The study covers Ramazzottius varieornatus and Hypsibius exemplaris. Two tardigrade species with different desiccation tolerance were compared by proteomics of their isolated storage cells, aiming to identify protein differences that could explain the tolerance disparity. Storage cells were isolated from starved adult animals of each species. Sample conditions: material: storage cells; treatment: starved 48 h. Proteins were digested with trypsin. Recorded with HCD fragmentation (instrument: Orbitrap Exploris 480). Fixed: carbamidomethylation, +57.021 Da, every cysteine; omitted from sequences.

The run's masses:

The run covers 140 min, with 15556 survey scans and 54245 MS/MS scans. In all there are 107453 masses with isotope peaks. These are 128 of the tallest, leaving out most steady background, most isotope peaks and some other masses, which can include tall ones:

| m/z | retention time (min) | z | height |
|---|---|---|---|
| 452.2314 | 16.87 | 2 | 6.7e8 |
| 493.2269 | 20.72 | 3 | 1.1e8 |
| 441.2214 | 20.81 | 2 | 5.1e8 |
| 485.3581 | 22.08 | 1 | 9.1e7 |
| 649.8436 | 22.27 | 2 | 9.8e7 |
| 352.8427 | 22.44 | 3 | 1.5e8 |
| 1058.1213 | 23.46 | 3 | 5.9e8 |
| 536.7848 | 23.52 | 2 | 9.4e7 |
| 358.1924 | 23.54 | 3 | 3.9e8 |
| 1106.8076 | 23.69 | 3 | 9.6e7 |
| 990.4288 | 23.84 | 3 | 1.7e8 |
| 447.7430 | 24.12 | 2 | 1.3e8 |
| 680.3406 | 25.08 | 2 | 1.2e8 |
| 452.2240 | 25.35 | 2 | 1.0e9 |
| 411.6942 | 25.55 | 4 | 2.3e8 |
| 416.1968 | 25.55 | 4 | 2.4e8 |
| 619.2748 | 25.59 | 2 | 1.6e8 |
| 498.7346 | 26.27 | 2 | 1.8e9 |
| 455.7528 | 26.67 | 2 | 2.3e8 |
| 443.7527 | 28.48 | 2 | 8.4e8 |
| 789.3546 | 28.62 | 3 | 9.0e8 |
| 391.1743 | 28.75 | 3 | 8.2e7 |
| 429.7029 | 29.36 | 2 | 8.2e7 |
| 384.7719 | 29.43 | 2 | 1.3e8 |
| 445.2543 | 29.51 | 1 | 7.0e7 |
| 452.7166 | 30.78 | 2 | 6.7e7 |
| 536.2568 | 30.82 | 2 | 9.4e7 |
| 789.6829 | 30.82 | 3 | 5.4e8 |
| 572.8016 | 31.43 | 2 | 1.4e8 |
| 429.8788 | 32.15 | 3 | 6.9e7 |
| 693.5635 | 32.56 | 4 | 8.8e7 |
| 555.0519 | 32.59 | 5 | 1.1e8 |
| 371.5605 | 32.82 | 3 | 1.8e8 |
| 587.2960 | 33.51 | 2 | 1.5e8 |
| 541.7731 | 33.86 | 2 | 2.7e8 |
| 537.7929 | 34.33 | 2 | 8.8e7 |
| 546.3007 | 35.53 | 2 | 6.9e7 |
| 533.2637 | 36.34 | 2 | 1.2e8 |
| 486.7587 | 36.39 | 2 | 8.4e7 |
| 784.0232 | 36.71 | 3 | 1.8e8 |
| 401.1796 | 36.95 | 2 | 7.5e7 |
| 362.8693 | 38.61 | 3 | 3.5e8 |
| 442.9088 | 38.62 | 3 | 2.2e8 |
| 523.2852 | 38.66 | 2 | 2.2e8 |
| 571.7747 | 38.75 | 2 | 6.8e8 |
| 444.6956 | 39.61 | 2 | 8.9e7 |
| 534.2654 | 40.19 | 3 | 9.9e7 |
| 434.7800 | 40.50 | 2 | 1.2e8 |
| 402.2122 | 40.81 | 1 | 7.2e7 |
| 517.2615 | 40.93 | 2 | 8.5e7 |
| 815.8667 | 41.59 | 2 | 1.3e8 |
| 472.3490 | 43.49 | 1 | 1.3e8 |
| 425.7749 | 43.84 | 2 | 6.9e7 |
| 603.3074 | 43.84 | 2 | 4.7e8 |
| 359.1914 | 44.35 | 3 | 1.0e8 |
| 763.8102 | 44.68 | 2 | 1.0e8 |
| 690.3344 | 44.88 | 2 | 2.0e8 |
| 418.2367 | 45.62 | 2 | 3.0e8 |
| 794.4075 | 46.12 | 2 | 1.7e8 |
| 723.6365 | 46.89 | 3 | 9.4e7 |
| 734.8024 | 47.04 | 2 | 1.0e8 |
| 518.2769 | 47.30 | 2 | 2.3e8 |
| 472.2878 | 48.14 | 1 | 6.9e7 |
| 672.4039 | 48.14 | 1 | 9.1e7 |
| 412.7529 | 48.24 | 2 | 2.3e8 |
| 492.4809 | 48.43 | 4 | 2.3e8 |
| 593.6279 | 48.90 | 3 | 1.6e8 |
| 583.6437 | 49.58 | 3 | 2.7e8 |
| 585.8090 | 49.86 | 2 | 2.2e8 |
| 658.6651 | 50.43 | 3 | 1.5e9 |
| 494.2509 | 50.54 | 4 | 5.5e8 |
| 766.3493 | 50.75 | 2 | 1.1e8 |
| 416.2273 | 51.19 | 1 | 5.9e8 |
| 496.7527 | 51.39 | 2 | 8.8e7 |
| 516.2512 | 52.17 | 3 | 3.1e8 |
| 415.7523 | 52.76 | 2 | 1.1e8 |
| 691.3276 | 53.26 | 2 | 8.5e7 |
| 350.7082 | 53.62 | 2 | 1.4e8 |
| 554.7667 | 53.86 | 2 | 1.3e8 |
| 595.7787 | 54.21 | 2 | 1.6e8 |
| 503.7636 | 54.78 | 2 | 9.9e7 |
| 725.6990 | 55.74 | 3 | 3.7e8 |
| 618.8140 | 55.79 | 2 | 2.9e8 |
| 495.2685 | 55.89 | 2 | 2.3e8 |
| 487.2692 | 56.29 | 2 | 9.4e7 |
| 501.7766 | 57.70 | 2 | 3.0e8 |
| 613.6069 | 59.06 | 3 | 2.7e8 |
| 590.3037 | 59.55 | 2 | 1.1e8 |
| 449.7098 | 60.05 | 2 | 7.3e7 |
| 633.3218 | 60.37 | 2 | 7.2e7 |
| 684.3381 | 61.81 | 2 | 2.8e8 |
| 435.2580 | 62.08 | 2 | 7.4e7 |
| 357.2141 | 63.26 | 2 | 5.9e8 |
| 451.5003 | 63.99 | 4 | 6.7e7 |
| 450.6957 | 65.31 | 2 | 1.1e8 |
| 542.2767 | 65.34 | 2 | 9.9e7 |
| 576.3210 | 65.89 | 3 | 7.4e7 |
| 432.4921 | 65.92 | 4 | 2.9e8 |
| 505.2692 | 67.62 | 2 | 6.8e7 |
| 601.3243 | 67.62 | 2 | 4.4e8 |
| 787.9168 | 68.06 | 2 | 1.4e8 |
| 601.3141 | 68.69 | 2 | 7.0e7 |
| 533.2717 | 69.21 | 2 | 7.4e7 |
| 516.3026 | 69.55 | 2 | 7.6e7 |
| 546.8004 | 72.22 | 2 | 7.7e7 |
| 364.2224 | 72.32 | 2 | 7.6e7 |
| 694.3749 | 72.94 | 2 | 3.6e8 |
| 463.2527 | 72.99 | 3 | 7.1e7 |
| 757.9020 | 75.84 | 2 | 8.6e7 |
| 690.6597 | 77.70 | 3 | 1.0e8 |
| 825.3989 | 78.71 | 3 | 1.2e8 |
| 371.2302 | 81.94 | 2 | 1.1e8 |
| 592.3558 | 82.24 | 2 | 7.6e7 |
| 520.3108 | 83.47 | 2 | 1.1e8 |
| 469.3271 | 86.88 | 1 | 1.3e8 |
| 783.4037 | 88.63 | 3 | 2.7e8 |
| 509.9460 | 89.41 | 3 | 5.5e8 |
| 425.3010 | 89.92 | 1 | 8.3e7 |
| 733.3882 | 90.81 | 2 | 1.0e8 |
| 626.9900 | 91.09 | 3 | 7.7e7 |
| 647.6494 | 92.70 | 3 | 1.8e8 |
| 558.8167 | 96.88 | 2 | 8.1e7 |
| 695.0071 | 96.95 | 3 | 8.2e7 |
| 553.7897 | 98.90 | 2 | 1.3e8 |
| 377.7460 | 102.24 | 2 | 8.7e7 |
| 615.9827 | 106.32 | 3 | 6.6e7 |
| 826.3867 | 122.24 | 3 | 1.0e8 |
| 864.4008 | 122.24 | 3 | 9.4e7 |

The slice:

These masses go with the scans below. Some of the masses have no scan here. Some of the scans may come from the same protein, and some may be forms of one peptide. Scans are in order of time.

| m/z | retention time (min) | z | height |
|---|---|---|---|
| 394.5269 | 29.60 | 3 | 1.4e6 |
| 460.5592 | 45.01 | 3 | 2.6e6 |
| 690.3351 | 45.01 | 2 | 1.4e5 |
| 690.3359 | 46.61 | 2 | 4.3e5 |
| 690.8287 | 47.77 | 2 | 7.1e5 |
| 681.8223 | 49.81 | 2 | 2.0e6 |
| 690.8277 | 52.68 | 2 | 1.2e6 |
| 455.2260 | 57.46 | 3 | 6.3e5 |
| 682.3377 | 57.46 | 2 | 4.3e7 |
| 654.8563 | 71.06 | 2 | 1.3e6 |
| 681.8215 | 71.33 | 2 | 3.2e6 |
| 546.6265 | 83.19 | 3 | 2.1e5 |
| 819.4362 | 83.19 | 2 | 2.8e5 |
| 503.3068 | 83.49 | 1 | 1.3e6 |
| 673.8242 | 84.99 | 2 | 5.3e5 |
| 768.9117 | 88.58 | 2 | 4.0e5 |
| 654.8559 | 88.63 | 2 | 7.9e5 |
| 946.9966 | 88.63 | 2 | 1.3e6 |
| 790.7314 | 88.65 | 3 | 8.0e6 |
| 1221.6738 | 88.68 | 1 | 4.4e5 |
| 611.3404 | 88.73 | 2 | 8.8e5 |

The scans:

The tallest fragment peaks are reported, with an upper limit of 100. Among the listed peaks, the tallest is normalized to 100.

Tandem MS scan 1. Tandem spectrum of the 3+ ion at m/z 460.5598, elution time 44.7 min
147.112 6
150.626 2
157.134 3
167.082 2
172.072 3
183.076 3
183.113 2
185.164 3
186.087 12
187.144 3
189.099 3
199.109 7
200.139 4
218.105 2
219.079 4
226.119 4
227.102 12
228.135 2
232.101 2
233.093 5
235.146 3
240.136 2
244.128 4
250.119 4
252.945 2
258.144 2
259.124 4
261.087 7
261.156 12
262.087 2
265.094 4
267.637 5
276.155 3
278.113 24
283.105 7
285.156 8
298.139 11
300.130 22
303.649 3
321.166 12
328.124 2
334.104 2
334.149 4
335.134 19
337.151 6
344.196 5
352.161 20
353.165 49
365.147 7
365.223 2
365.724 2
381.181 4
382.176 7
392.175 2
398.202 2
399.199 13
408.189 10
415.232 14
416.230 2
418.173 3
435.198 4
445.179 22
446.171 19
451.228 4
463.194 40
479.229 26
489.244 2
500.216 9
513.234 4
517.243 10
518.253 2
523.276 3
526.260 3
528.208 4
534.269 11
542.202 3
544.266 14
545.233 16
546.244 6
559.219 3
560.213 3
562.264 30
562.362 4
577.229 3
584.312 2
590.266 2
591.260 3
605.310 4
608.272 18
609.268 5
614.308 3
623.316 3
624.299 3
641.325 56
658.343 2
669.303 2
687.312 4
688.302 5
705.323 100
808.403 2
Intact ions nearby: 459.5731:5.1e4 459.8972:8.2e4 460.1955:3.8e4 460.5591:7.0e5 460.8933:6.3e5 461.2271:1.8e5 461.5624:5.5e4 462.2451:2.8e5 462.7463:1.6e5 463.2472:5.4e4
Fragment annotation: 147.112 [y1]; 261.156 [y2]; 408.189 [y3]; 479.229 [y4]; 608.272 [y5]; 705.323 [y6]; 353.165 [y6++]; 523.276 [y9++]; 278.113 [b2]; 335.134 [b3]; 463.194 [b4]; 562.264 [b5]; 244.128 [y2-NH3]; 415.232 [y4-CH4SO]; 590.266 [y5-H2O]; 641.325 [y6-CH4SO]; 687.312 [y6-H2O]; 688.302 [y6-NH3]; 321.166 [y6-CH4SO++]; 261.087 [b2-NH3]; 445.179 [b4-H2O]; 446.171 [b4-NH3]; 545.233 [b5-NH3]; 250.119 [a2]; 435.198 [a4]; 534.269 [a5]; 172.072 [int. NG]; 186.087 [int. GQ]; 199.109 [int. PE-CO]; 200.139 [int. QV-CO]; 219.079 [int. AM(ox)]; 227.102 [int. PE]; 228.135 [int. QV]; 262.087 [int. M(ox)N]; 285.156 [int. GQV]; 298.139 [int. PEA]; 300.130 [int. NGQ]; 399.199 [int. NGQV]; 559.219 [int. PEAM(ox)N]
Shortlist:
1. YNGQVLPEAM(ox)NK, 99%
Protein: Vitellogenin (RvY_01073-1, A0A1D1UL42)

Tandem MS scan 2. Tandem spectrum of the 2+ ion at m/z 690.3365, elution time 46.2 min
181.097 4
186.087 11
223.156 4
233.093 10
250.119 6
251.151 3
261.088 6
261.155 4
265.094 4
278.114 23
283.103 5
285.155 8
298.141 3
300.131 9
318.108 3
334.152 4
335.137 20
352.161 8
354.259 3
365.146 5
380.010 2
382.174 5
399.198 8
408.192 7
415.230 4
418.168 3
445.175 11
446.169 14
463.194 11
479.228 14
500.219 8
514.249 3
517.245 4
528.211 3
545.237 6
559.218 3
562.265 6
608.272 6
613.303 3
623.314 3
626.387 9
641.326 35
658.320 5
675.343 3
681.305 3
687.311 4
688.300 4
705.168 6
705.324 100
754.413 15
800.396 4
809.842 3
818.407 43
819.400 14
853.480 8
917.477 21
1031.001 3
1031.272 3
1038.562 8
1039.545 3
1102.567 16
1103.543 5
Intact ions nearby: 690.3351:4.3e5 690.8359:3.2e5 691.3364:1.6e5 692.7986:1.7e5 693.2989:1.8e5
Same neutral mass as scan 1, at another charge, but 2 min later. Shared peaks include that scan's b3, b4, b5, y2, y3, y4, y5 and y6.
Fragment annotation: 261.155 [y2]; 408.192 [y3]; 479.228 [y4]; 608.272 [y5]; 705.324 [y6]; 818.407 [y7]; 917.477 [y8]; 1102.567 [y10]; 278.114 [b2]; 335.137 [b3]; 463.194 [b4]; 562.265 [b5]; 675.343 [b6]; 415.230 [y4-CH4SO]; 641.326 [y6-CH4SO]; 687.311 [y6-H2O]; 688.300 [y6-NH3]; 754.413 [y7-CH4SO]; 800.396 [y7-H2O]; 853.480 [y8-CH4SO]; 1038.562 [y10-CH4SO]; 261.088 [b2-NH3]; 318.108 [b3-NH3]; 446.169 [b4-NH3]; 545.237 [b5-NH3]; 658.320 [b6-NH3]; 250.119 [a2]; 186.087 [int. GQ]; 285.155 [int. GQV]; 298.141 [int. PEA]; 300.131 [int. NGQ]; 399.198 [int. NGQV]; 445.175 [int. PEAM(ox)]; 559.218 [int. PEAM(ox)N]
Shortlist:
1. YNGQVLPEAM(ox)NK, 99%
Protein: Vitellogenin (RvY_01073-1, A0A1D1UL42)

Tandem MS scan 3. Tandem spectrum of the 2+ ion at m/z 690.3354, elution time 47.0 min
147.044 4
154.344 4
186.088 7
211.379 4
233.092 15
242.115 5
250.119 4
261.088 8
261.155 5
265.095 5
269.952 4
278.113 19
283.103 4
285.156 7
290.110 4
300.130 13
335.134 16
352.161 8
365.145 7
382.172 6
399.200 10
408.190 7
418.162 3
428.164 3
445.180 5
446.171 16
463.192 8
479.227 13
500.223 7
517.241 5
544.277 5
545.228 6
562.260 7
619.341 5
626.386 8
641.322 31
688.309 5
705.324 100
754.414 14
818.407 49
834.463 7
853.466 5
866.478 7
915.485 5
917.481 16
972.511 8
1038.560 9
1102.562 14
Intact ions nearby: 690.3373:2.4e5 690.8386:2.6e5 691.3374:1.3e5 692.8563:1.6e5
The same neutral mass as scan 1, at another charge, but 2 min later. Shared peaks include scan 1's b2, b3, b4, b5, y2, y3, y4 and y6.
Fragment annotation: 261.155 [y2]; 408.190 [y3]; 479.227 [y4]; 705.324 [y6]; 818.407 [y7]; 917.481 [y8]; 1102.562 [y10]; 278.113 [b2]; 335.134 [b3]; 463.192 [b4]; 562.260 [b5]; 641.322 [y6-CH4SO]; 1038.560 [y10-CH4SO]; 261.088 [b2-NH3]; 445.180 [b4-H2O]; 446.171 [b4-NH3]; 545.228 [b5-NH3]; 250.119 [a2]; 186.088 [int. GQ]; 285.156 [int. GQV]; 300.130 [int. NGQ]; 399.200 [int. NGQV]
Shortlist:
1. YNGQVLPEAM(ox)NK, 99%
Protein: Vitellogenin (RvY_01073-1, A0A1D1UL42)

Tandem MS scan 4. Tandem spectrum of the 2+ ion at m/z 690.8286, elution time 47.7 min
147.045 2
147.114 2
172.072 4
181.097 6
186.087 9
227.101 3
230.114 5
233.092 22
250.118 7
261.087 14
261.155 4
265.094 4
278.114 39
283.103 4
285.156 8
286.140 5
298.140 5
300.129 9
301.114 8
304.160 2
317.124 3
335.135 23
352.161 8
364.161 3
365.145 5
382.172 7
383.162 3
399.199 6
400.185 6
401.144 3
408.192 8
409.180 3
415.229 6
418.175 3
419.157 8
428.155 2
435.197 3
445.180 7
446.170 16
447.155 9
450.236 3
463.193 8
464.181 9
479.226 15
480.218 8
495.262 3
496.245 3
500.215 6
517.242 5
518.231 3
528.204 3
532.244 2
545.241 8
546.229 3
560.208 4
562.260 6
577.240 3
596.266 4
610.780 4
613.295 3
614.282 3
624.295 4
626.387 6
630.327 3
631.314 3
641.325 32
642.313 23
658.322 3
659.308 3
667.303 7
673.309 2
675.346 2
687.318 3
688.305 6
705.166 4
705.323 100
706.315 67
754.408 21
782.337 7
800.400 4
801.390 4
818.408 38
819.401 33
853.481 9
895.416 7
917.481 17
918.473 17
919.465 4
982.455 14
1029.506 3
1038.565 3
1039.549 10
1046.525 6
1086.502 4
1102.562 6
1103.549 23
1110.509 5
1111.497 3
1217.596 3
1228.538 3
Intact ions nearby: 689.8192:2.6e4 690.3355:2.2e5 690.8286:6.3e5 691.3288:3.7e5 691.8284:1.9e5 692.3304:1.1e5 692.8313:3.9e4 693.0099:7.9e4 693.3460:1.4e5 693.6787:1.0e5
Relative to scan 2, the neutral mass is about 0.98 Da heavier. Recurring here: that scan's b2, b3, y2, y3, y4, y6, y7 and y8. Moved by the same mass: scan 2's b4 to 464.181, y10 to 1103.549.
Fragment annotation: 147.114 [y1]; 261.155 [y2]; 408.192 [y3]; 479.226 [y4]; 705.323 [y6]; 818.408 [y7]; 917.481 [y8]; 1046.525 [y9]; 1103.549 [y10]; 1217.596 [y11]; 278.114 [b2]; 335.135 [b3]; 464.181 [b4]; 415.229 [y4-CH4SO]; 641.325 [y6-CH4SO]; 687.318 [y6-H2O]; 688.305 [y6-NH3]; 754.408 [y7-CH4SO]; 800.400 [y7-H2O]; 801.390 [y7-NH3]; 853.481 [y8-CH4SO]; 450.236 [y8-H2O++]; 1029.506 [y9-NH3]; 1039.549 [y10-CH4SO]; 1086.502 [y10-NH3]; 261.087 [b2-NH3]; 317.124 [b3-H2O]; 446.170 [b4-H2O]; 447.155 [b4-NH3]; 545.241 [b5-H2O]; 546.229 [b5-NH3]; 658.322 [b6-H2O]; 659.308 [b6-NH3]; 250.118 [a2]; 172.072 [int. NG]; 227.101 [int. PE]; 286.140 [int. GQ(deam)V]; 298.140 [int. PEA]; 301.114 [int. NGQ(deam)]; 400.185 [int. NGQ(deam)V]
Shortlist:
1. YNGQ(deam)VLPEAM(ox)NK, 90%
Protein: Vitellogenin (RvY_01073-1, A0A1D1UL42)

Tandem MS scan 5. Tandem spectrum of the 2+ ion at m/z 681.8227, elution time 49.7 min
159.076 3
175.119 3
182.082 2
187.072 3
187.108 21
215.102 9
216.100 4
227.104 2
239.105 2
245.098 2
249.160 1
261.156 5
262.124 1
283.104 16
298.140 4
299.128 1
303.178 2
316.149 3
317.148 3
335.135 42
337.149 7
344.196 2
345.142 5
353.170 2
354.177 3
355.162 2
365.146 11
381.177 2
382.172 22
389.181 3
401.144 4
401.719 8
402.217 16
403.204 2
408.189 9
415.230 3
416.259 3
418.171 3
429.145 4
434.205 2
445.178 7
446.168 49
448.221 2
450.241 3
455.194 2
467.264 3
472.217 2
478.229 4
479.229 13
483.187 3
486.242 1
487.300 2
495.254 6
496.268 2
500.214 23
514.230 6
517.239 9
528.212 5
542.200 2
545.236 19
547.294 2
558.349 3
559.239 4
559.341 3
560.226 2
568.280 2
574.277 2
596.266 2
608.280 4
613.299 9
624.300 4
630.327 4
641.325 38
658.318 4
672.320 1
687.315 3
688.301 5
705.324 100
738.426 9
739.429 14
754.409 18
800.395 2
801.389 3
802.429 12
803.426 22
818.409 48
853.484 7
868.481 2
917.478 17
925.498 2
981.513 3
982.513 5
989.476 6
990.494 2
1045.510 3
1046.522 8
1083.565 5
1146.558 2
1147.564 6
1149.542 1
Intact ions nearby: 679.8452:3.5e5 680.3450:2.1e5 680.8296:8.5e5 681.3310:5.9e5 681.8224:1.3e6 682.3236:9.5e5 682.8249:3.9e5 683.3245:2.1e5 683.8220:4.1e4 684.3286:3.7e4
Relative to scan 3, this peptide measures about 17.03 Da lighter. The peaks in common include that scan's b3, y2, y3, y4, y6, y7 and y8. Shifted by that mass: scan 3's b4 to 446.168, b5 to 545.236.
Fragment annotation: 261.156 [y2]; 408.189 [y3]; 479.229 [y4]; 705.324 [y6]; 353.170 [y6++]; 818.409 [y7]; 917.478 [y8]; 335.135 [b3]; 446.168 [b4]; 545.236 [b5]; 658.318 [b6]; 344.196 [y3-CH4SO]; 415.230 [y4-CH4SO]; 641.325 [y6-CH4SO]; 687.315 [y6-H2O]; 688.301 [y6-NH3]; 754.409 [y7-CH4SO]; 800.395 [y7-H2O]; 801.389 [y7-NH3]; 853.484 [y8-CH4SO]; 450.241 [y8-H2O++]; 429.145 [b4-NH3]; 528.212 [b5-NH3]; 418.171 [a4]; 517.239 [a5]; 630.327 [a6]; 227.104 [int. PE]; 283.104 [int. NGQ(-nh3)]; 298.140 [int. PEA]; 382.172 [int. NGQ(-nh3)V]; 445.178 [int. PEAM(ox)]
Shortlist:
1. YNGQ(-nh3)VLPEAM(ox)NK, 70%
Protein: Vitellogenin (RvY_01073-1, A0A1D1UL42), if the peptide is right

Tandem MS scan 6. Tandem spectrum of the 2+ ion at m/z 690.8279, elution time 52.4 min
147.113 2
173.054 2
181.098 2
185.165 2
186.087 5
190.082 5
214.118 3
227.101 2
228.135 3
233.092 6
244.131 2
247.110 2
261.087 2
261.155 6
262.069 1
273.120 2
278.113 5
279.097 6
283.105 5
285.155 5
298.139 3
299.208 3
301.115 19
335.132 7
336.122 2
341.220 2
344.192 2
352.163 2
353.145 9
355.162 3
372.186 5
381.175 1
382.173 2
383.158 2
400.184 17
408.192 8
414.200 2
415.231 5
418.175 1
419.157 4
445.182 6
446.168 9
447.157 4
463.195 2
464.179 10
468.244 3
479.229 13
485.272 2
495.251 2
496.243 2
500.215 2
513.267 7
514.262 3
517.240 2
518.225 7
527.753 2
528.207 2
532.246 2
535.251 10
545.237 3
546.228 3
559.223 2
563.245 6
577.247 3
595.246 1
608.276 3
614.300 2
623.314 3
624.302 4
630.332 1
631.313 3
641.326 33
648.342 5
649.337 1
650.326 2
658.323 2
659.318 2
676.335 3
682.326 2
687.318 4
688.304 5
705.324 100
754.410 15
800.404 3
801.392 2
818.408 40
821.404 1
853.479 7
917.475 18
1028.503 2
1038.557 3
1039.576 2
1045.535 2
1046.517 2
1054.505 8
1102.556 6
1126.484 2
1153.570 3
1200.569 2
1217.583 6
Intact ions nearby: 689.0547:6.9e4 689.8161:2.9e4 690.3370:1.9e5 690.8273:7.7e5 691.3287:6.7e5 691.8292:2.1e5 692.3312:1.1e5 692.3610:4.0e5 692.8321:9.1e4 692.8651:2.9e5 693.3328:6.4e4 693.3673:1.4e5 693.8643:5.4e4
Same precursor as scan 4, but 5 min later. A modification may sit on another residue here, which would move the fragments between the two sites. The peaks in common include that scan's y1, y2, y3, y4, y6, y7, y8 and y11.
Fragment annotation: 147.113 [y1]; 261.155 [y2]; 408.192 [y3]; 479.229 [y4]; 608.276 [y5]; 705.324 [y6]; 818.408 [y7]; 917.475 [y8]; 1045.535 [y9]; 1102.556 [y10]; 1217.583 [y11]; 279.097 [b2]; 336.122 [b3]; 464.179 [b4]; 563.245 [b5]; 676.335 [b6]; 244.131 [y2-NH3]; 344.192 [y3-CH4SO]; 415.231 [y4-CH4SO]; 641.326 [y6-CH4SO]; 687.318 [y6-H2O]; 688.304 [y6-NH3]; 754.410 [y7-CH4SO]; 800.404 [y7-H2O]; 853.479 [y8-CH4SO]; 1028.503 [y9-NH3]; 514.262 [y9-H2O++]; 1038.557 [y10-CH4SO]; 261.087 [b2-H2O]; 262.069 [b2-NH3]; 446.168 [b4-H2O]; 545.237 [b5-H2O]; 658.323 [b6-H2O]; 535.251 [a5]; 173.054 [int. N(deam)G]; 186.087 [int. GQ]; 227.101 [int. PE]; 228.135 [int. QV]; 285.155 [int. GQV]; 298.139 [int. PEA]; 301.115 [int. N(deam)GQ]; 341.220 [int. QVL]; 400.184 [int. N(deam)GQV]; 559.223 [int. PEAM(ox)N]
Shortlist:
1. YN(deam)GQVLPEAM(ox)NK, 99%
Protein: Vitellogenin (RvY_01073-1, A0A1D1UL42)

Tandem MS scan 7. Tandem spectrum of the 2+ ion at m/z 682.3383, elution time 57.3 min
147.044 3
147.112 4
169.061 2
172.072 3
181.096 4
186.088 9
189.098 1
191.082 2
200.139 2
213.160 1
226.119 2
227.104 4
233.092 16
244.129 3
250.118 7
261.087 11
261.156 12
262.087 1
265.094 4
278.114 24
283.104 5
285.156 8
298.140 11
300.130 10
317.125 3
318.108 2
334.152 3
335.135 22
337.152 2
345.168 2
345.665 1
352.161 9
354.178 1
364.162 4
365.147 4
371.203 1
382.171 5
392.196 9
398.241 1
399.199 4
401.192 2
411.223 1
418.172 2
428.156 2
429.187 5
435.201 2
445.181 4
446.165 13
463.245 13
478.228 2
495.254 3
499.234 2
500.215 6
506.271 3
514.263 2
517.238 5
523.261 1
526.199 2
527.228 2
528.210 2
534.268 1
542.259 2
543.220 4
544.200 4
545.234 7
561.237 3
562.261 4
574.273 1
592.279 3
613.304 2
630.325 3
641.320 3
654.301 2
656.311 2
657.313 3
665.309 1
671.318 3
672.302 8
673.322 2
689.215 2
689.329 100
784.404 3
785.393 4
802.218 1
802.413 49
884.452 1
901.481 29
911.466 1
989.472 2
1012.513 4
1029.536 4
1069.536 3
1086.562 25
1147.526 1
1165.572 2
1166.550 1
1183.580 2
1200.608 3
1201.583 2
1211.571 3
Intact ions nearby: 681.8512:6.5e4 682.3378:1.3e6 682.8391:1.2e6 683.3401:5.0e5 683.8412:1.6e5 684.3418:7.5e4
Relative to scan 3, this peptide measures about 15.99 Da lighter. Shared peaks include that scan's b2, b3, b5 and y2. Moved by the same mass: that scan's y3 to 392.196, y6 to 689.329, y7 to 802.413, y8 to 901.481, y10 to 1086.562.
Fragment annotation: 147.112 [y1]; 261.156 [y2]; 392.196 [y3]; 592.279 [y5]; 689.329 [y6]; 345.168 [y6++]; 802.413 [y7]; 901.481 [y8]; 1029.536 [y9]; 1086.562 [y10]; 1200.608 [y11]; 278.114 [b2]; 335.135 [b3]; 562.261 [b5]; 244.129 [y2-NH3]; 671.318 [y6-H2O]; 672.302 [y6-NH3]; 784.404 [y7-H2O]; 785.393 [y7-NH3]; 884.452 [y8-NH3]; 1012.513 [y9-NH3]; 506.271 [y9-H2O++]; 1069.536 [y10-NH3]; 1183.580 [y11-NH3]; 261.087 [b2-NH3]; 317.125 [b3-H2O]; 318.108 [b3-NH3]; 445.181 [b4-H2O]; 446.165 [b4-NH3]; 545.234 [b5-NH3]; 250.118 [a2]; 534.268 [a5]; 172.072 [int. NG]; 186.088 [int. GQ]; 213.160 [int. VL]; 227.104 [int. PE]; 285.156 [int. GQV]; 298.140 [int. PEA]; 300.130 [int. NGQ]; 398.241 [int. GQVL]; 399.199 [int. NGQV]; 411.223 [int. LPEA]; 543.220 [int. PEAMN]
Shortlist:
1. YNGQVLPEAMNK, 99%
Protein: Vitellogenin (RvY_01073-1, A0A1D1UL42)

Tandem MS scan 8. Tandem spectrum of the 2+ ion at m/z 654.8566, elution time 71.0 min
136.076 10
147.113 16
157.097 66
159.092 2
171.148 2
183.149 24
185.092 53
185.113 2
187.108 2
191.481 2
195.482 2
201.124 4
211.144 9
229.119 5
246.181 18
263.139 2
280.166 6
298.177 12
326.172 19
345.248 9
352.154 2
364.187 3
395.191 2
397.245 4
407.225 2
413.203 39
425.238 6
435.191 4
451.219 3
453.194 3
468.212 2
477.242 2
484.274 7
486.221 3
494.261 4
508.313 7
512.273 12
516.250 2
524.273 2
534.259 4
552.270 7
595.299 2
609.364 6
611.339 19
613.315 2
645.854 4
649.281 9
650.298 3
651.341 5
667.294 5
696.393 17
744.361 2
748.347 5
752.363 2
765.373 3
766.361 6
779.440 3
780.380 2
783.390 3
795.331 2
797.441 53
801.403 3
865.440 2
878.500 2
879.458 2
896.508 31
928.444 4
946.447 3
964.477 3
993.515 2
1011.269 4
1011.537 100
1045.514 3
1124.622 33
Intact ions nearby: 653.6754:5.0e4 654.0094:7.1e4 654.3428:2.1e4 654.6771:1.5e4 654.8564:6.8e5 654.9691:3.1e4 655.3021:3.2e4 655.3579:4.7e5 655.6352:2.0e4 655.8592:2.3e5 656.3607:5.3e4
Fragment annotation: 147.113 [y1]; 246.181 [y2]; 345.248 [y3]; 508.313 [y4]; 609.364 [y5]; 696.393 [y6]; 797.441 [y7]; 896.508 [y8]; 1011.537 [y9]; 1124.622 [y10]; 611.339 [y11++]; 185.092 [b2]; 298.177 [b3]; 413.203 [b4]; 512.273 [b5]; 613.315 [b6]; 801.403 [b8]; 878.500 [y8-H2O]; 993.515 [y9-H2O]; 280.166 [b3-H2O]; 395.191 [b4-H2O]; 494.261 [b5-H2O]; 783.390 [b8-H2O]; 946.447 [b9-H2O]; 1045.514 [b10-H2O]; 157.097 [a2]; 484.274 [a5]; 645.854 [parent-H2O++]; 183.149 [int. PI-CO]; 201.124 [int. VT]; 211.144 [int. PI]; 229.119 [int. ID]; 263.139 [int. YV]; 326.172 [int. PID]; 364.187 [int. TYV]; 425.238 [int. PIDV]; 451.219 [int. STYV]; 136.076 [Y immonium]
Shortlist:
1. SPIDVTSTYVVK, 99%
Protein: Vitellogenin (RvY_01073-1, A0A1D1UL42)

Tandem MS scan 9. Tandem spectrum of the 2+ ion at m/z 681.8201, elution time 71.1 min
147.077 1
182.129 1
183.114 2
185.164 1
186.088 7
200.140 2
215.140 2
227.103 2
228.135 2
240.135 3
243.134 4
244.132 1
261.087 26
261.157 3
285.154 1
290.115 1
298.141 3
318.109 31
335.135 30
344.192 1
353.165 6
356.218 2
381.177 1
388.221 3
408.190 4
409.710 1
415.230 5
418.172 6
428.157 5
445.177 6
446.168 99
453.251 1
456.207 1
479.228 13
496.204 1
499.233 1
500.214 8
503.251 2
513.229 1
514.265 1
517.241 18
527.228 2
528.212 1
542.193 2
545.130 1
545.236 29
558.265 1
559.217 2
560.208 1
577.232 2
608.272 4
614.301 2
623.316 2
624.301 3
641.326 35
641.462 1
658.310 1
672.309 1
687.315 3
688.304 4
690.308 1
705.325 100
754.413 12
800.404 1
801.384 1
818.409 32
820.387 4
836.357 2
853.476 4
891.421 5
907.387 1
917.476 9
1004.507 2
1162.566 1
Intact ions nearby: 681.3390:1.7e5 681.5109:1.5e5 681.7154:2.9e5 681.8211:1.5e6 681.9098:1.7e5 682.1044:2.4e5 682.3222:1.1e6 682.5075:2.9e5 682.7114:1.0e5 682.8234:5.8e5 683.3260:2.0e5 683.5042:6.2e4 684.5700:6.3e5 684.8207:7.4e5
Against scan 3, this peptide measures about 17.03 Da lighter. Recurring here: scan 3's y2, y3, y4, y6, y7 and y8. Shifted by that mass: scan 3's b2 to 261.087, b3 to 318.109, b4 to 446.168, b5 to 545.236.
Fragment annotation: 261.157 [y2]; 408.190 [y3]; 479.228 [y4]; 608.272 [y5]; 705.325 [y6]; 353.165 [y6++]; 818.409 [y7]; 409.710 [y7++]; 917.476 [y8]; 261.087 [b2]; 318.109 [b3]; 446.168 [b4]; 545.236 [b5]; 244.132 [y2-NH3]; 344.192 [y3-CH4SO]; 415.230 [y4-CH4SO]; 641.326 [y6-CH4SO]; 687.315 [y6-H2O]; 688.304 [y6-NH3]; 754.413 [y7-CH4SO]; 800.404 [y7-H2O]; 801.384 [y7-NH3]; 853.476 [y8-CH4SO]; 514.265 [y9-H2O++]; 428.157 [b4-H2O]; 527.228 [b5-H2O]; 528.212 [b5-NH3]; 290.115 [a3]; 418.172 [a4]; 517.241 [a5]; 186.088 [int. GQ]; 200.140 [int. QV-CO]; 227.103 [int. PE]; 228.135 [int. QV]; 285.154 [int. GQV]; 298.141 [int. PEA]; 445.177 [int. PEAM(ox)]; 559.217 [int. PEAM(ox)N]
Shortlist:
1. YN(-nh3)GQVLPEAM(ox)NK, 55%
2. YNGQ(-nh3)VLPEAM(ox)NK, 15%
Protein: Vitellogenin (RvY_01073-1, A0A1D1UL42), if the peptide is right

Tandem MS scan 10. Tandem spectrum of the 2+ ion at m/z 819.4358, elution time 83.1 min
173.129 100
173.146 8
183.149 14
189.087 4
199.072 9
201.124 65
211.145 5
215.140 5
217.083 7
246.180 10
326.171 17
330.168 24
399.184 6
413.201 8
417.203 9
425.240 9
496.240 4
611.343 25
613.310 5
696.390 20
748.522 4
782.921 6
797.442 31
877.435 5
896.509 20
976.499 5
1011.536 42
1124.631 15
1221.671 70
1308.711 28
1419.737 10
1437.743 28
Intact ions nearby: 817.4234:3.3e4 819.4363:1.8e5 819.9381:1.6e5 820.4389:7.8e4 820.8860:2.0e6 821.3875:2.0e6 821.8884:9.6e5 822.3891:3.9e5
Compared with scan 8, this peptide measures about 329.16 Da heavier. Shared peaks include scan 8's y2, y6, y7, y8, y9, y10 and y11++.
Fragment annotation: 246.180 [y2]; 696.390 [y6]; 797.442 [y7]; 896.509 [y8]; 1011.536 [y9]; 1124.631 [y10]; 1221.671 [y11]; 611.343 [y11++]; 1308.711 [y12]; 1437.743 [y13]; 201.124 [b2]; 330.168 [b3]; 417.203 [b4]; 1419.737 [y13-H2O]; 399.184 [b4-H2O]; 496.240 [b5-H2O]; 173.129 [a2]; 183.149 [int. PI-CO]; 189.087 [int. TS]; 199.072 [int. ES-H2O]; 211.145 [int. PI]; 217.083 [int. ES]; 326.171 [int. PID]; 413.201 [int. VESP]; 425.240 [int. PIDV]
Shortlist:
1. TVESPIDVTSTYVVK, 99%
Protein: Vitellogenin (RvY_01073-1, A0A1D1UL42)

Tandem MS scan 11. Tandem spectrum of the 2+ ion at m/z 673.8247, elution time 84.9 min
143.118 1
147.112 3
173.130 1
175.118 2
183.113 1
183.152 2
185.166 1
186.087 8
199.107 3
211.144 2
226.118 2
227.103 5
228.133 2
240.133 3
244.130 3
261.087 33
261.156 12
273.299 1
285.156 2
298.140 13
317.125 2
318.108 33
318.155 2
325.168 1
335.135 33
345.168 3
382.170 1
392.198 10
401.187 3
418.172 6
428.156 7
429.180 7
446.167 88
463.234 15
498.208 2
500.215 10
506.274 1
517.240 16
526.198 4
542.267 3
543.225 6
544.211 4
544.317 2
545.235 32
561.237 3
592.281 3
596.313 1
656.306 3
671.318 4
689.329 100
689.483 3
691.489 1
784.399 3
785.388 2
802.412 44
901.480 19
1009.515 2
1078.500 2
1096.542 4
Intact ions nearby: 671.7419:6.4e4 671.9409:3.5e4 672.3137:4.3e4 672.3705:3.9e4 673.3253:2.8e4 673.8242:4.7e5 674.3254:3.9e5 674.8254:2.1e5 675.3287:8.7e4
Fragment annotation: 147.112 [y1]; 261.156 [y2]; 392.198 [y3]; 463.234 [y4]; 592.281 [y5]; 689.329 [y6]; 345.168 [y6++]; 802.412 [y7]; 901.480 [y8]; 335.135 [b3]; 446.167 [b4]; 545.235 [b5]; 244.130 [y2-NH3]; 671.318 [y6-H2O]; 784.399 [y7-H2O]; 785.388 [y7-NH3]; 261.087 [b2-NH3]; 317.125 [b3-H2O]; 318.108 [b3-NH3]; 428.156 [b4-H2O]; 418.172 [a4]; 517.240 [a5]; 199.107 [int. PE-CO]; 211.144 [int. LP]; 227.103 [int. PE]; 298.140 [int. PEA]; 382.170 [int. NGQ(-nh3)V]; 429.180 [int. PEAM]; 543.225 [int. PEAMN]
Shortlist:
1. YNGQ(-nh3)VLPEAMNK, 40%
2. YN(-nh3)GQVLPEAMNK, 30%
Protein: Vitellogenin (RvY_01073-1, A0A1D1UL42), if the peptide is right

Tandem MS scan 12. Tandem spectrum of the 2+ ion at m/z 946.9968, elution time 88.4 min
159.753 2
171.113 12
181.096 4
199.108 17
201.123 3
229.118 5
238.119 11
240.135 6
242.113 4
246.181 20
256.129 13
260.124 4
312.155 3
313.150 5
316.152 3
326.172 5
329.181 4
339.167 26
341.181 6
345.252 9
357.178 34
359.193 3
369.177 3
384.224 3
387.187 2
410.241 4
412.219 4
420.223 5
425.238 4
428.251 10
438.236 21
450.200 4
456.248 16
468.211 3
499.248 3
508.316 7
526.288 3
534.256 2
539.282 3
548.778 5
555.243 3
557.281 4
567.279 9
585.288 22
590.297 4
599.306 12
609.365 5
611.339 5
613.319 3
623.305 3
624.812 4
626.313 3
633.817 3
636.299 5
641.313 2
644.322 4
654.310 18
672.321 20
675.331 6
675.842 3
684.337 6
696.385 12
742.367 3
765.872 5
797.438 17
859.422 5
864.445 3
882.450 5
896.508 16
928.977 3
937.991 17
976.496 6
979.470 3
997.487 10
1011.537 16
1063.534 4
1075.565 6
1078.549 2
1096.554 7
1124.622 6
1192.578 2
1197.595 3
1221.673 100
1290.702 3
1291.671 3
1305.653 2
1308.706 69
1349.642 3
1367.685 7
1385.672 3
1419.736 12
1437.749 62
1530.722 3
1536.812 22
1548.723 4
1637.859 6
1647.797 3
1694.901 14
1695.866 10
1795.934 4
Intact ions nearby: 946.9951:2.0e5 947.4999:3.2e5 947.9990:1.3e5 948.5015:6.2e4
Relative to scan 10, the neutral mass is about 255.12 Da heavier. The peaks in common include scan 10's y7, y8, y9, y10, y11, y11++, y12 and y13. Shifted by that mass: that scan's b2 to 456.248 (b5 here), b3 to 585.288 (b6 here), b4 to 672.321 (b7 here).
Fragment annotation: 246.181 [y2]; 345.252 [y3]; 508.316 [y4]; 609.365 [y5]; 696.385 [y6]; 797.438 [y7]; 896.508 [y8]; 1011.537 [y9]; 1124.622 [y10]; 1221.673 [y11]; 611.339 [y11++]; 1308.706 [y12]; 1437.749 [y13]; 1536.812 [y14]; 1637.859 [y15]; 1694.901 [y16]; 1795.934 [y17]; 199.108 [b2]; 256.129 [b3]; 357.178 [b4]; 456.248 [b5]; 585.288 [b6]; 672.321 [b7]; 882.450 [b9]; 997.487 [b10]; 1096.554 [b11]; 1197.595 [b12]; 1385.672 [b14]; 1548.723 [b15]; 1647.797 [b16]; 1290.702 [y12-H2O]; 1291.671 [y12-NH3]; 1419.736 [y13-H2O]; 181.096 [b2-H2O]; 238.119 [b3-H2O]; 339.167 [b4-H2O]; 438.236 [b5-H2O]; 567.279 [b6-H2O]; 654.310 [b7-H2O]; 864.445 [b9-H2O]; 979.470 [b10-H2O]; 1078.549 [b11-H2O]; 1367.685 [b14-H2O]; 1530.722 [b15-H2O]; 171.113 [a2]; 329.181 [a4]; 428.251 [a5]; 644.322 [a7]; 937.991 [parent-H2O++]; 201.123 [int. TV]; 229.118 [int. VE]; 242.113 [int. TGT-H2O]; 260.124 [int. TGT]; 316.152 [int. VES]; 326.172 [int. PID]; 359.193 [int. TGTV]; 387.187 [int. GTVE]; 425.238 [int. PIDV]; 526.288 [int. PIDVT]; 613.319 [int. PIDVTS]
Shortlist:
1. PTGTVESPIDVTSTYVVK, 99%
Protein: Vitellogenin (RvY_01073-1, A0A1D1UL42)

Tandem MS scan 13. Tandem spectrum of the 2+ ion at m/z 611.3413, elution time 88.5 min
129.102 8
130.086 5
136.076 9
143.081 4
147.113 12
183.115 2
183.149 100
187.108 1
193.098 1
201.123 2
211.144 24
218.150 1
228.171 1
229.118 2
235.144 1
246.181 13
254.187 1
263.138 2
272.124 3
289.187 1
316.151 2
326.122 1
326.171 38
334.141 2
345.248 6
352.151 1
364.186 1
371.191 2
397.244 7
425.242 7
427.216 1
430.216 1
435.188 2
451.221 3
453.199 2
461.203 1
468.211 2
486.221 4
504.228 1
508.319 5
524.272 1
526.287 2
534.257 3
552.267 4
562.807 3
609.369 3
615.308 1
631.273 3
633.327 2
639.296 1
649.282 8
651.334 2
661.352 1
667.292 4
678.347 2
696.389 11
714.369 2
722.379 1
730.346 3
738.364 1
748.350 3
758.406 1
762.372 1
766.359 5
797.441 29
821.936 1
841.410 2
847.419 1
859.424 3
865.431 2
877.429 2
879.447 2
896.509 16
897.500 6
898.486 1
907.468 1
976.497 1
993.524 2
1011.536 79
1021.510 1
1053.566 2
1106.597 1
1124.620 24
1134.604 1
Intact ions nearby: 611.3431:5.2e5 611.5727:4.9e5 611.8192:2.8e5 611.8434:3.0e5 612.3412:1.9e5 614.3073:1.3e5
Compared with scan 8, the neutral mass is about 87.03 Da lighter. The peaks in common include scan 8's y1, y2, y3, y6, y7, y8, y9 and y10. Moved by the same mass: scan 8's b3 to 211.144 (b2 here), b4 to 326.171 (b3 here), b5 to 425.242 (b4 here), b6 to 526.287 (b5 here), b8 to 714.369 (b7 here).
Fragment annotation: 147.113 [y1]; 246.181 [y2]; 345.248 [y3]; 696.389 [y6]; 797.441 [y7]; 896.509 [y8]; 1011.536 [y9]; 1124.620 [y10]; 211.144 [b2]; 326.171 [b3]; 425.242 [b4]; 526.287 [b5]; 714.369 [b7]; 877.429 [b8]; 976.497 [b9]; 129.102 [y1-H2O]; 130.086 [y1-NH3]; 228.171 [y2-H2O]; 993.524 [y9-H2O]; 859.424 [b8-H2O]; 183.149 [a2]; 397.244 [a4]; 201.123 [int. VT]; 229.118 [int. ID]; 235.144 [int. YV-CO]; 263.138 [int. YV]; 316.151 [int. DVT]; 334.141 [int. STY-H2O]; 352.151 [int. STY]; 364.186 [int. TYV]; 451.221 [int. STYV]; 453.199 [int. TSTY]; 136.076 [Y immonium]
Shortlist:
1. PIDVTSTYVVK, 99%
Protein: Vitellogenin (RvY_01073-1, A0A1D1UL42)

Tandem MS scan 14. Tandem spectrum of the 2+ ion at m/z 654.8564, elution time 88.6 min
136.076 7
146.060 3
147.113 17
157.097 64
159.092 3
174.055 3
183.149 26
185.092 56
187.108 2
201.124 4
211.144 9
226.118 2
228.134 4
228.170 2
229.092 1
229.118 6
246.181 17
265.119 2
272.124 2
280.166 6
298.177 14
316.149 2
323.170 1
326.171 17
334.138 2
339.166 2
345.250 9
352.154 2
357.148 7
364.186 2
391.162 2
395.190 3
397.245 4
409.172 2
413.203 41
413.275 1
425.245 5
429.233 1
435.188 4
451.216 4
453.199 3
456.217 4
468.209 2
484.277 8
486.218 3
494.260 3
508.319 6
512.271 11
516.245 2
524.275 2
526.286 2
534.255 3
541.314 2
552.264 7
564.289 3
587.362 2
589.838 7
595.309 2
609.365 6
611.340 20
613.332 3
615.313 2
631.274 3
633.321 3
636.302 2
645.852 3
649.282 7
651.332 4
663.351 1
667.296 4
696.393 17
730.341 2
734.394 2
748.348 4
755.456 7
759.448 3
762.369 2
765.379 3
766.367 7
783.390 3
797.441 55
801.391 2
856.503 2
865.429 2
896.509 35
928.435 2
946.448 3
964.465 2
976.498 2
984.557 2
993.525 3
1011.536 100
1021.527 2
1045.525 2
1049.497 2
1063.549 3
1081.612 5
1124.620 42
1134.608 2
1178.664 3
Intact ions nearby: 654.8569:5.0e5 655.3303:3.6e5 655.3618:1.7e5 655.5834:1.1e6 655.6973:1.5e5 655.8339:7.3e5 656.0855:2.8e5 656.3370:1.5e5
The same precursor as scan 8, but 18 min later. The peaks in common include that scan's y4, y5, y6, y7, y8, y9, y10 and y11++.
Fragment annotation: 147.113 [y1]; 246.181 [y2]; 345.250 [y3]; 508.319 [y4]; 609.365 [y5]; 696.393 [y6]; 797.441 [y7]; 896.509 [y8]; 1011.536 [y9]; 1124.620 [y10]; 611.340 [y11++]; 185.092 [b2]; 298.177 [b3]; 413.203 [b4]; 512.271 [b5]; 964.465 [b9]; 228.170 [y2-H2O]; 993.525 [y9-H2O]; 280.166 [b3-H2O]; 395.190 [b4-H2O]; 494.260 [b5-H2O]; 595.309 [b6-H2O]; 783.390 [b8-H2O]; 946.448 [b9-H2O]; 1045.525 [b10-H2O]; 157.097 [a2]; 484.277 [a5]; 645.852 [parent-H2O++]; 183.149 [int. PI-CO]; 201.124 [int. VT]; 211.144 [int. PI]; 229.118 [int. ID]; 265.119 [int. TY]; 316.149 [int. DVT]; 326.171 [int. PID]; 364.186 [int. TYV]; 429.233 [int. IDVT]; 451.216 [int. STYV]; 453.199 [int. TSTY]; 526.286 [int. PIDVT]; 136.076 [Y immonium]
Shortlist:
1. SPIDVTSTYVVK, 99%
Protein: Vitellogenin (RvY_01073-1, A0A1D1UL42)

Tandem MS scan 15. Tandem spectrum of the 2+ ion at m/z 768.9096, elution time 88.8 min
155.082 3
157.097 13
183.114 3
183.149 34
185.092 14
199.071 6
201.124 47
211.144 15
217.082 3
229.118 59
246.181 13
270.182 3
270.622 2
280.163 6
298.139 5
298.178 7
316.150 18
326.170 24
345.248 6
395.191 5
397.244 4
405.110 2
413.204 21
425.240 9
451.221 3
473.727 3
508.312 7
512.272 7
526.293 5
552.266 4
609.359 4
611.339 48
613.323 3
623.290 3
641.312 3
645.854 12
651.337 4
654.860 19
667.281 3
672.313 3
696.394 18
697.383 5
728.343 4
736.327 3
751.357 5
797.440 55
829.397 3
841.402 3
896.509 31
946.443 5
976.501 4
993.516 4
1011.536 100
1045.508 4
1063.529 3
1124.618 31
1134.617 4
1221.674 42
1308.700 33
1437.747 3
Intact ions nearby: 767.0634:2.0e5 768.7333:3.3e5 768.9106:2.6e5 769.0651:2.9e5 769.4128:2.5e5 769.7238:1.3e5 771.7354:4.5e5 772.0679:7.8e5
Relative to scan 10, this peptide measures about 101.05 Da lighter. The peaks in common include scan 10's y7, y8, y9, y10, y11, y11++, y12 and y13. Moved by the same mass: that scan's b3 to 229.118 (b2 here), b4 to 316.150 (b3 here).
Fragment annotation: 246.181 [y2]; 345.248 [y3]; 508.312 [y4]; 609.359 [y5]; 696.394 [y6]; 797.440 [y7]; 896.509 [y8]; 1011.536 [y9]; 1124.618 [y10]; 1221.674 [y11]; 611.339 [y11++]; 1308.700 [y12]; 654.860 [y12++]; 1437.747 [y13]; 229.118 [b2]; 316.150 [b3]; 413.204 [b4]; 641.312 [b6]; 993.516 [y9-H2O]; 645.854 [y12-H2O++]; 298.139 [b3-H2O]; 395.191 [b4-H2O]; 201.124 [a2]; 613.323 [a6]; 157.097 [int. SP-CO]; 183.149 [int. PI-CO]; 185.092 [int. SP]; 199.071 [int. ES-H2O]; 211.144 [int. PI]; 217.082 [int. ES]; 280.163 [int. SPI-H2O]; 298.178 [int. SPI]; 326.170 [int. PID]; 425.240 [int. PIDV]; 451.221 [int. STYV]
Shortlist:
1. VESPIDVTSTYVVK, 99%
Protein: Vitellogenin (RvY_01073-1, A0A1D1UL42)

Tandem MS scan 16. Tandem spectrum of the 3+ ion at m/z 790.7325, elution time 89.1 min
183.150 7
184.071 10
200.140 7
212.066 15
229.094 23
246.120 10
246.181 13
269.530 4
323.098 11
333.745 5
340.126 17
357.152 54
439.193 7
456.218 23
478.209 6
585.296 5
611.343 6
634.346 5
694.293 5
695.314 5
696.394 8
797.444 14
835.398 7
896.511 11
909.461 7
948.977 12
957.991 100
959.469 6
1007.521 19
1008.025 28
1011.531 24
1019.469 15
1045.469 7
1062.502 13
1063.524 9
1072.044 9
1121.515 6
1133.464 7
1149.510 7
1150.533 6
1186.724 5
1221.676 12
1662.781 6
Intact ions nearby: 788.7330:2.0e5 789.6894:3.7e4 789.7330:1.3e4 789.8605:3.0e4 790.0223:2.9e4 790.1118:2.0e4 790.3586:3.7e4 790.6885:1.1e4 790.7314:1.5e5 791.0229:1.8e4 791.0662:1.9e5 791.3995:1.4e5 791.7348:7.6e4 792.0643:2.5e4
Relative to scan 12, the neutral mass is about 477.20 Da heavier. Recurring here: scan 12's y2, y6, y7, y8, y9, y11 and y11++. Shifted by that mass: that scan's b7 to 1149.510 (b11 here).
Fragment annotation: 246.181 [y2]; 696.394 [y6]; 797.444 [y7]; 896.511 [y8]; 1011.531 [y9]; 1221.676 [y11]; 611.343 [y11++]; 909.461 [y17++]; 957.991 [y18++]; 1007.521 [y19++]; 229.094 [b2]; 357.152 [b3]; 456.218 [b4]; 1149.510 [b11]; 948.977 [y18-H2O++]; 212.066 [b2-NH3]; 340.126 [b3-NH3]; 439.193 [b4-NH3]; 1045.469 [b10-NH3]; 1121.515 [a11]; 1008.025 [y19++ isotope]
Shortlist:
1. NNQVPTGTVESPIDVTSTYVVK plus a sodium ion in place of a proton (+21.982 Da), site not determined, 90%
Protein: Vitellogenin (RvY_01073-1, A0A1D1UL42)

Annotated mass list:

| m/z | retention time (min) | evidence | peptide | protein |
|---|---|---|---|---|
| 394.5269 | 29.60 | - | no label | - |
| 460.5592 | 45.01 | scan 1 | YNGQVLPEAM(ox)NK | Vitellogenin (A0A1D1UL42) |
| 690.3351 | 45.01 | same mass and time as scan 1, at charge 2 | YNGQVLPEAM(ox)NK | Vitellogenin (A0A1D1UL42) |
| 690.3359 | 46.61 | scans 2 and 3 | YNGQVLPEAM(ox)NK | Vitellogenin (A0A1D1UL42) |
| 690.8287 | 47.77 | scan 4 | YNGQ(deam)VLPEAM(ox)NK | Vitellogenin (A0A1D1UL42) |
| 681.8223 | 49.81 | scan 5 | YNGQ(-nh3)VLPEAM(ox)NK (uncertain) | Vitellogenin (A0A1D1UL42), if the peptide is right |
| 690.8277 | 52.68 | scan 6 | YN(deam)GQVLPEAM(ox)NK | Vitellogenin (A0A1D1UL42) |
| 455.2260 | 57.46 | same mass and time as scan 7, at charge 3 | YNGQVLPEAMNK | Vitellogenin (A0A1D1UL42) |
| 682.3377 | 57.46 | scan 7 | YNGQVLPEAMNK | Vitellogenin (A0A1D1UL42) |
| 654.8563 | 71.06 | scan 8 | SPIDVTSTYVVK | Vitellogenin (A0A1D1UL42) |
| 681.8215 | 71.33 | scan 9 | YN(-nh3)GQVLPEAM(ox)NK (uncertain) | Vitellogenin (A0A1D1UL42), if the peptide is right |
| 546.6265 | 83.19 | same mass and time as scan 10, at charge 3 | TVESPIDVTSTYVVK | Vitellogenin (A0A1D1UL42) |
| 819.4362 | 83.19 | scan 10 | TVESPIDVTSTYVVK | Vitellogenin (A0A1D1UL42) |
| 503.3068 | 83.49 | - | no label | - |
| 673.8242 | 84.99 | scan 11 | YNGQ(-nh3)VLPEAMNK (only a guess) | Vitellogenin (A0A1D1UL42), if the peptide is right |
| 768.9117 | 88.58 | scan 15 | VESPIDVTSTYVVK | Vitellogenin (A0A1D1UL42) |
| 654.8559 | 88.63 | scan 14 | SPIDVTSTYVVK | Vitellogenin (A0A1D1UL42) |
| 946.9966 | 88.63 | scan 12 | PTGTVESPIDVTSTYVVK | Vitellogenin (A0A1D1UL42) |
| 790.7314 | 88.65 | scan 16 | NNQVPTGTVESPIDVTSTYVVK and a sodium ion in place of a proton (+21.982 Da), position not fixed by the fragments | Vitellogenin (A0A1D1UL42) |
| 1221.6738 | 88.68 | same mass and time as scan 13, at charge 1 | PIDVTSTYVVK | Vitellogenin (A0A1D1UL42) |
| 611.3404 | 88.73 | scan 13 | PIDVTSTYVVK | Vitellogenin (A0A1D1UL42) |

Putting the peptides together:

- Scans 1, 2, 3, 4, 6, 7, 8, 10, 12, 13, 14, 15 and 16: 7 peptides of Vitellogenin (RvY_01073-1, A0A1D1UL42). These scans cover residues 1630-1663 of its 1785 residues. Scans 5, 9 and 11 may belong here too.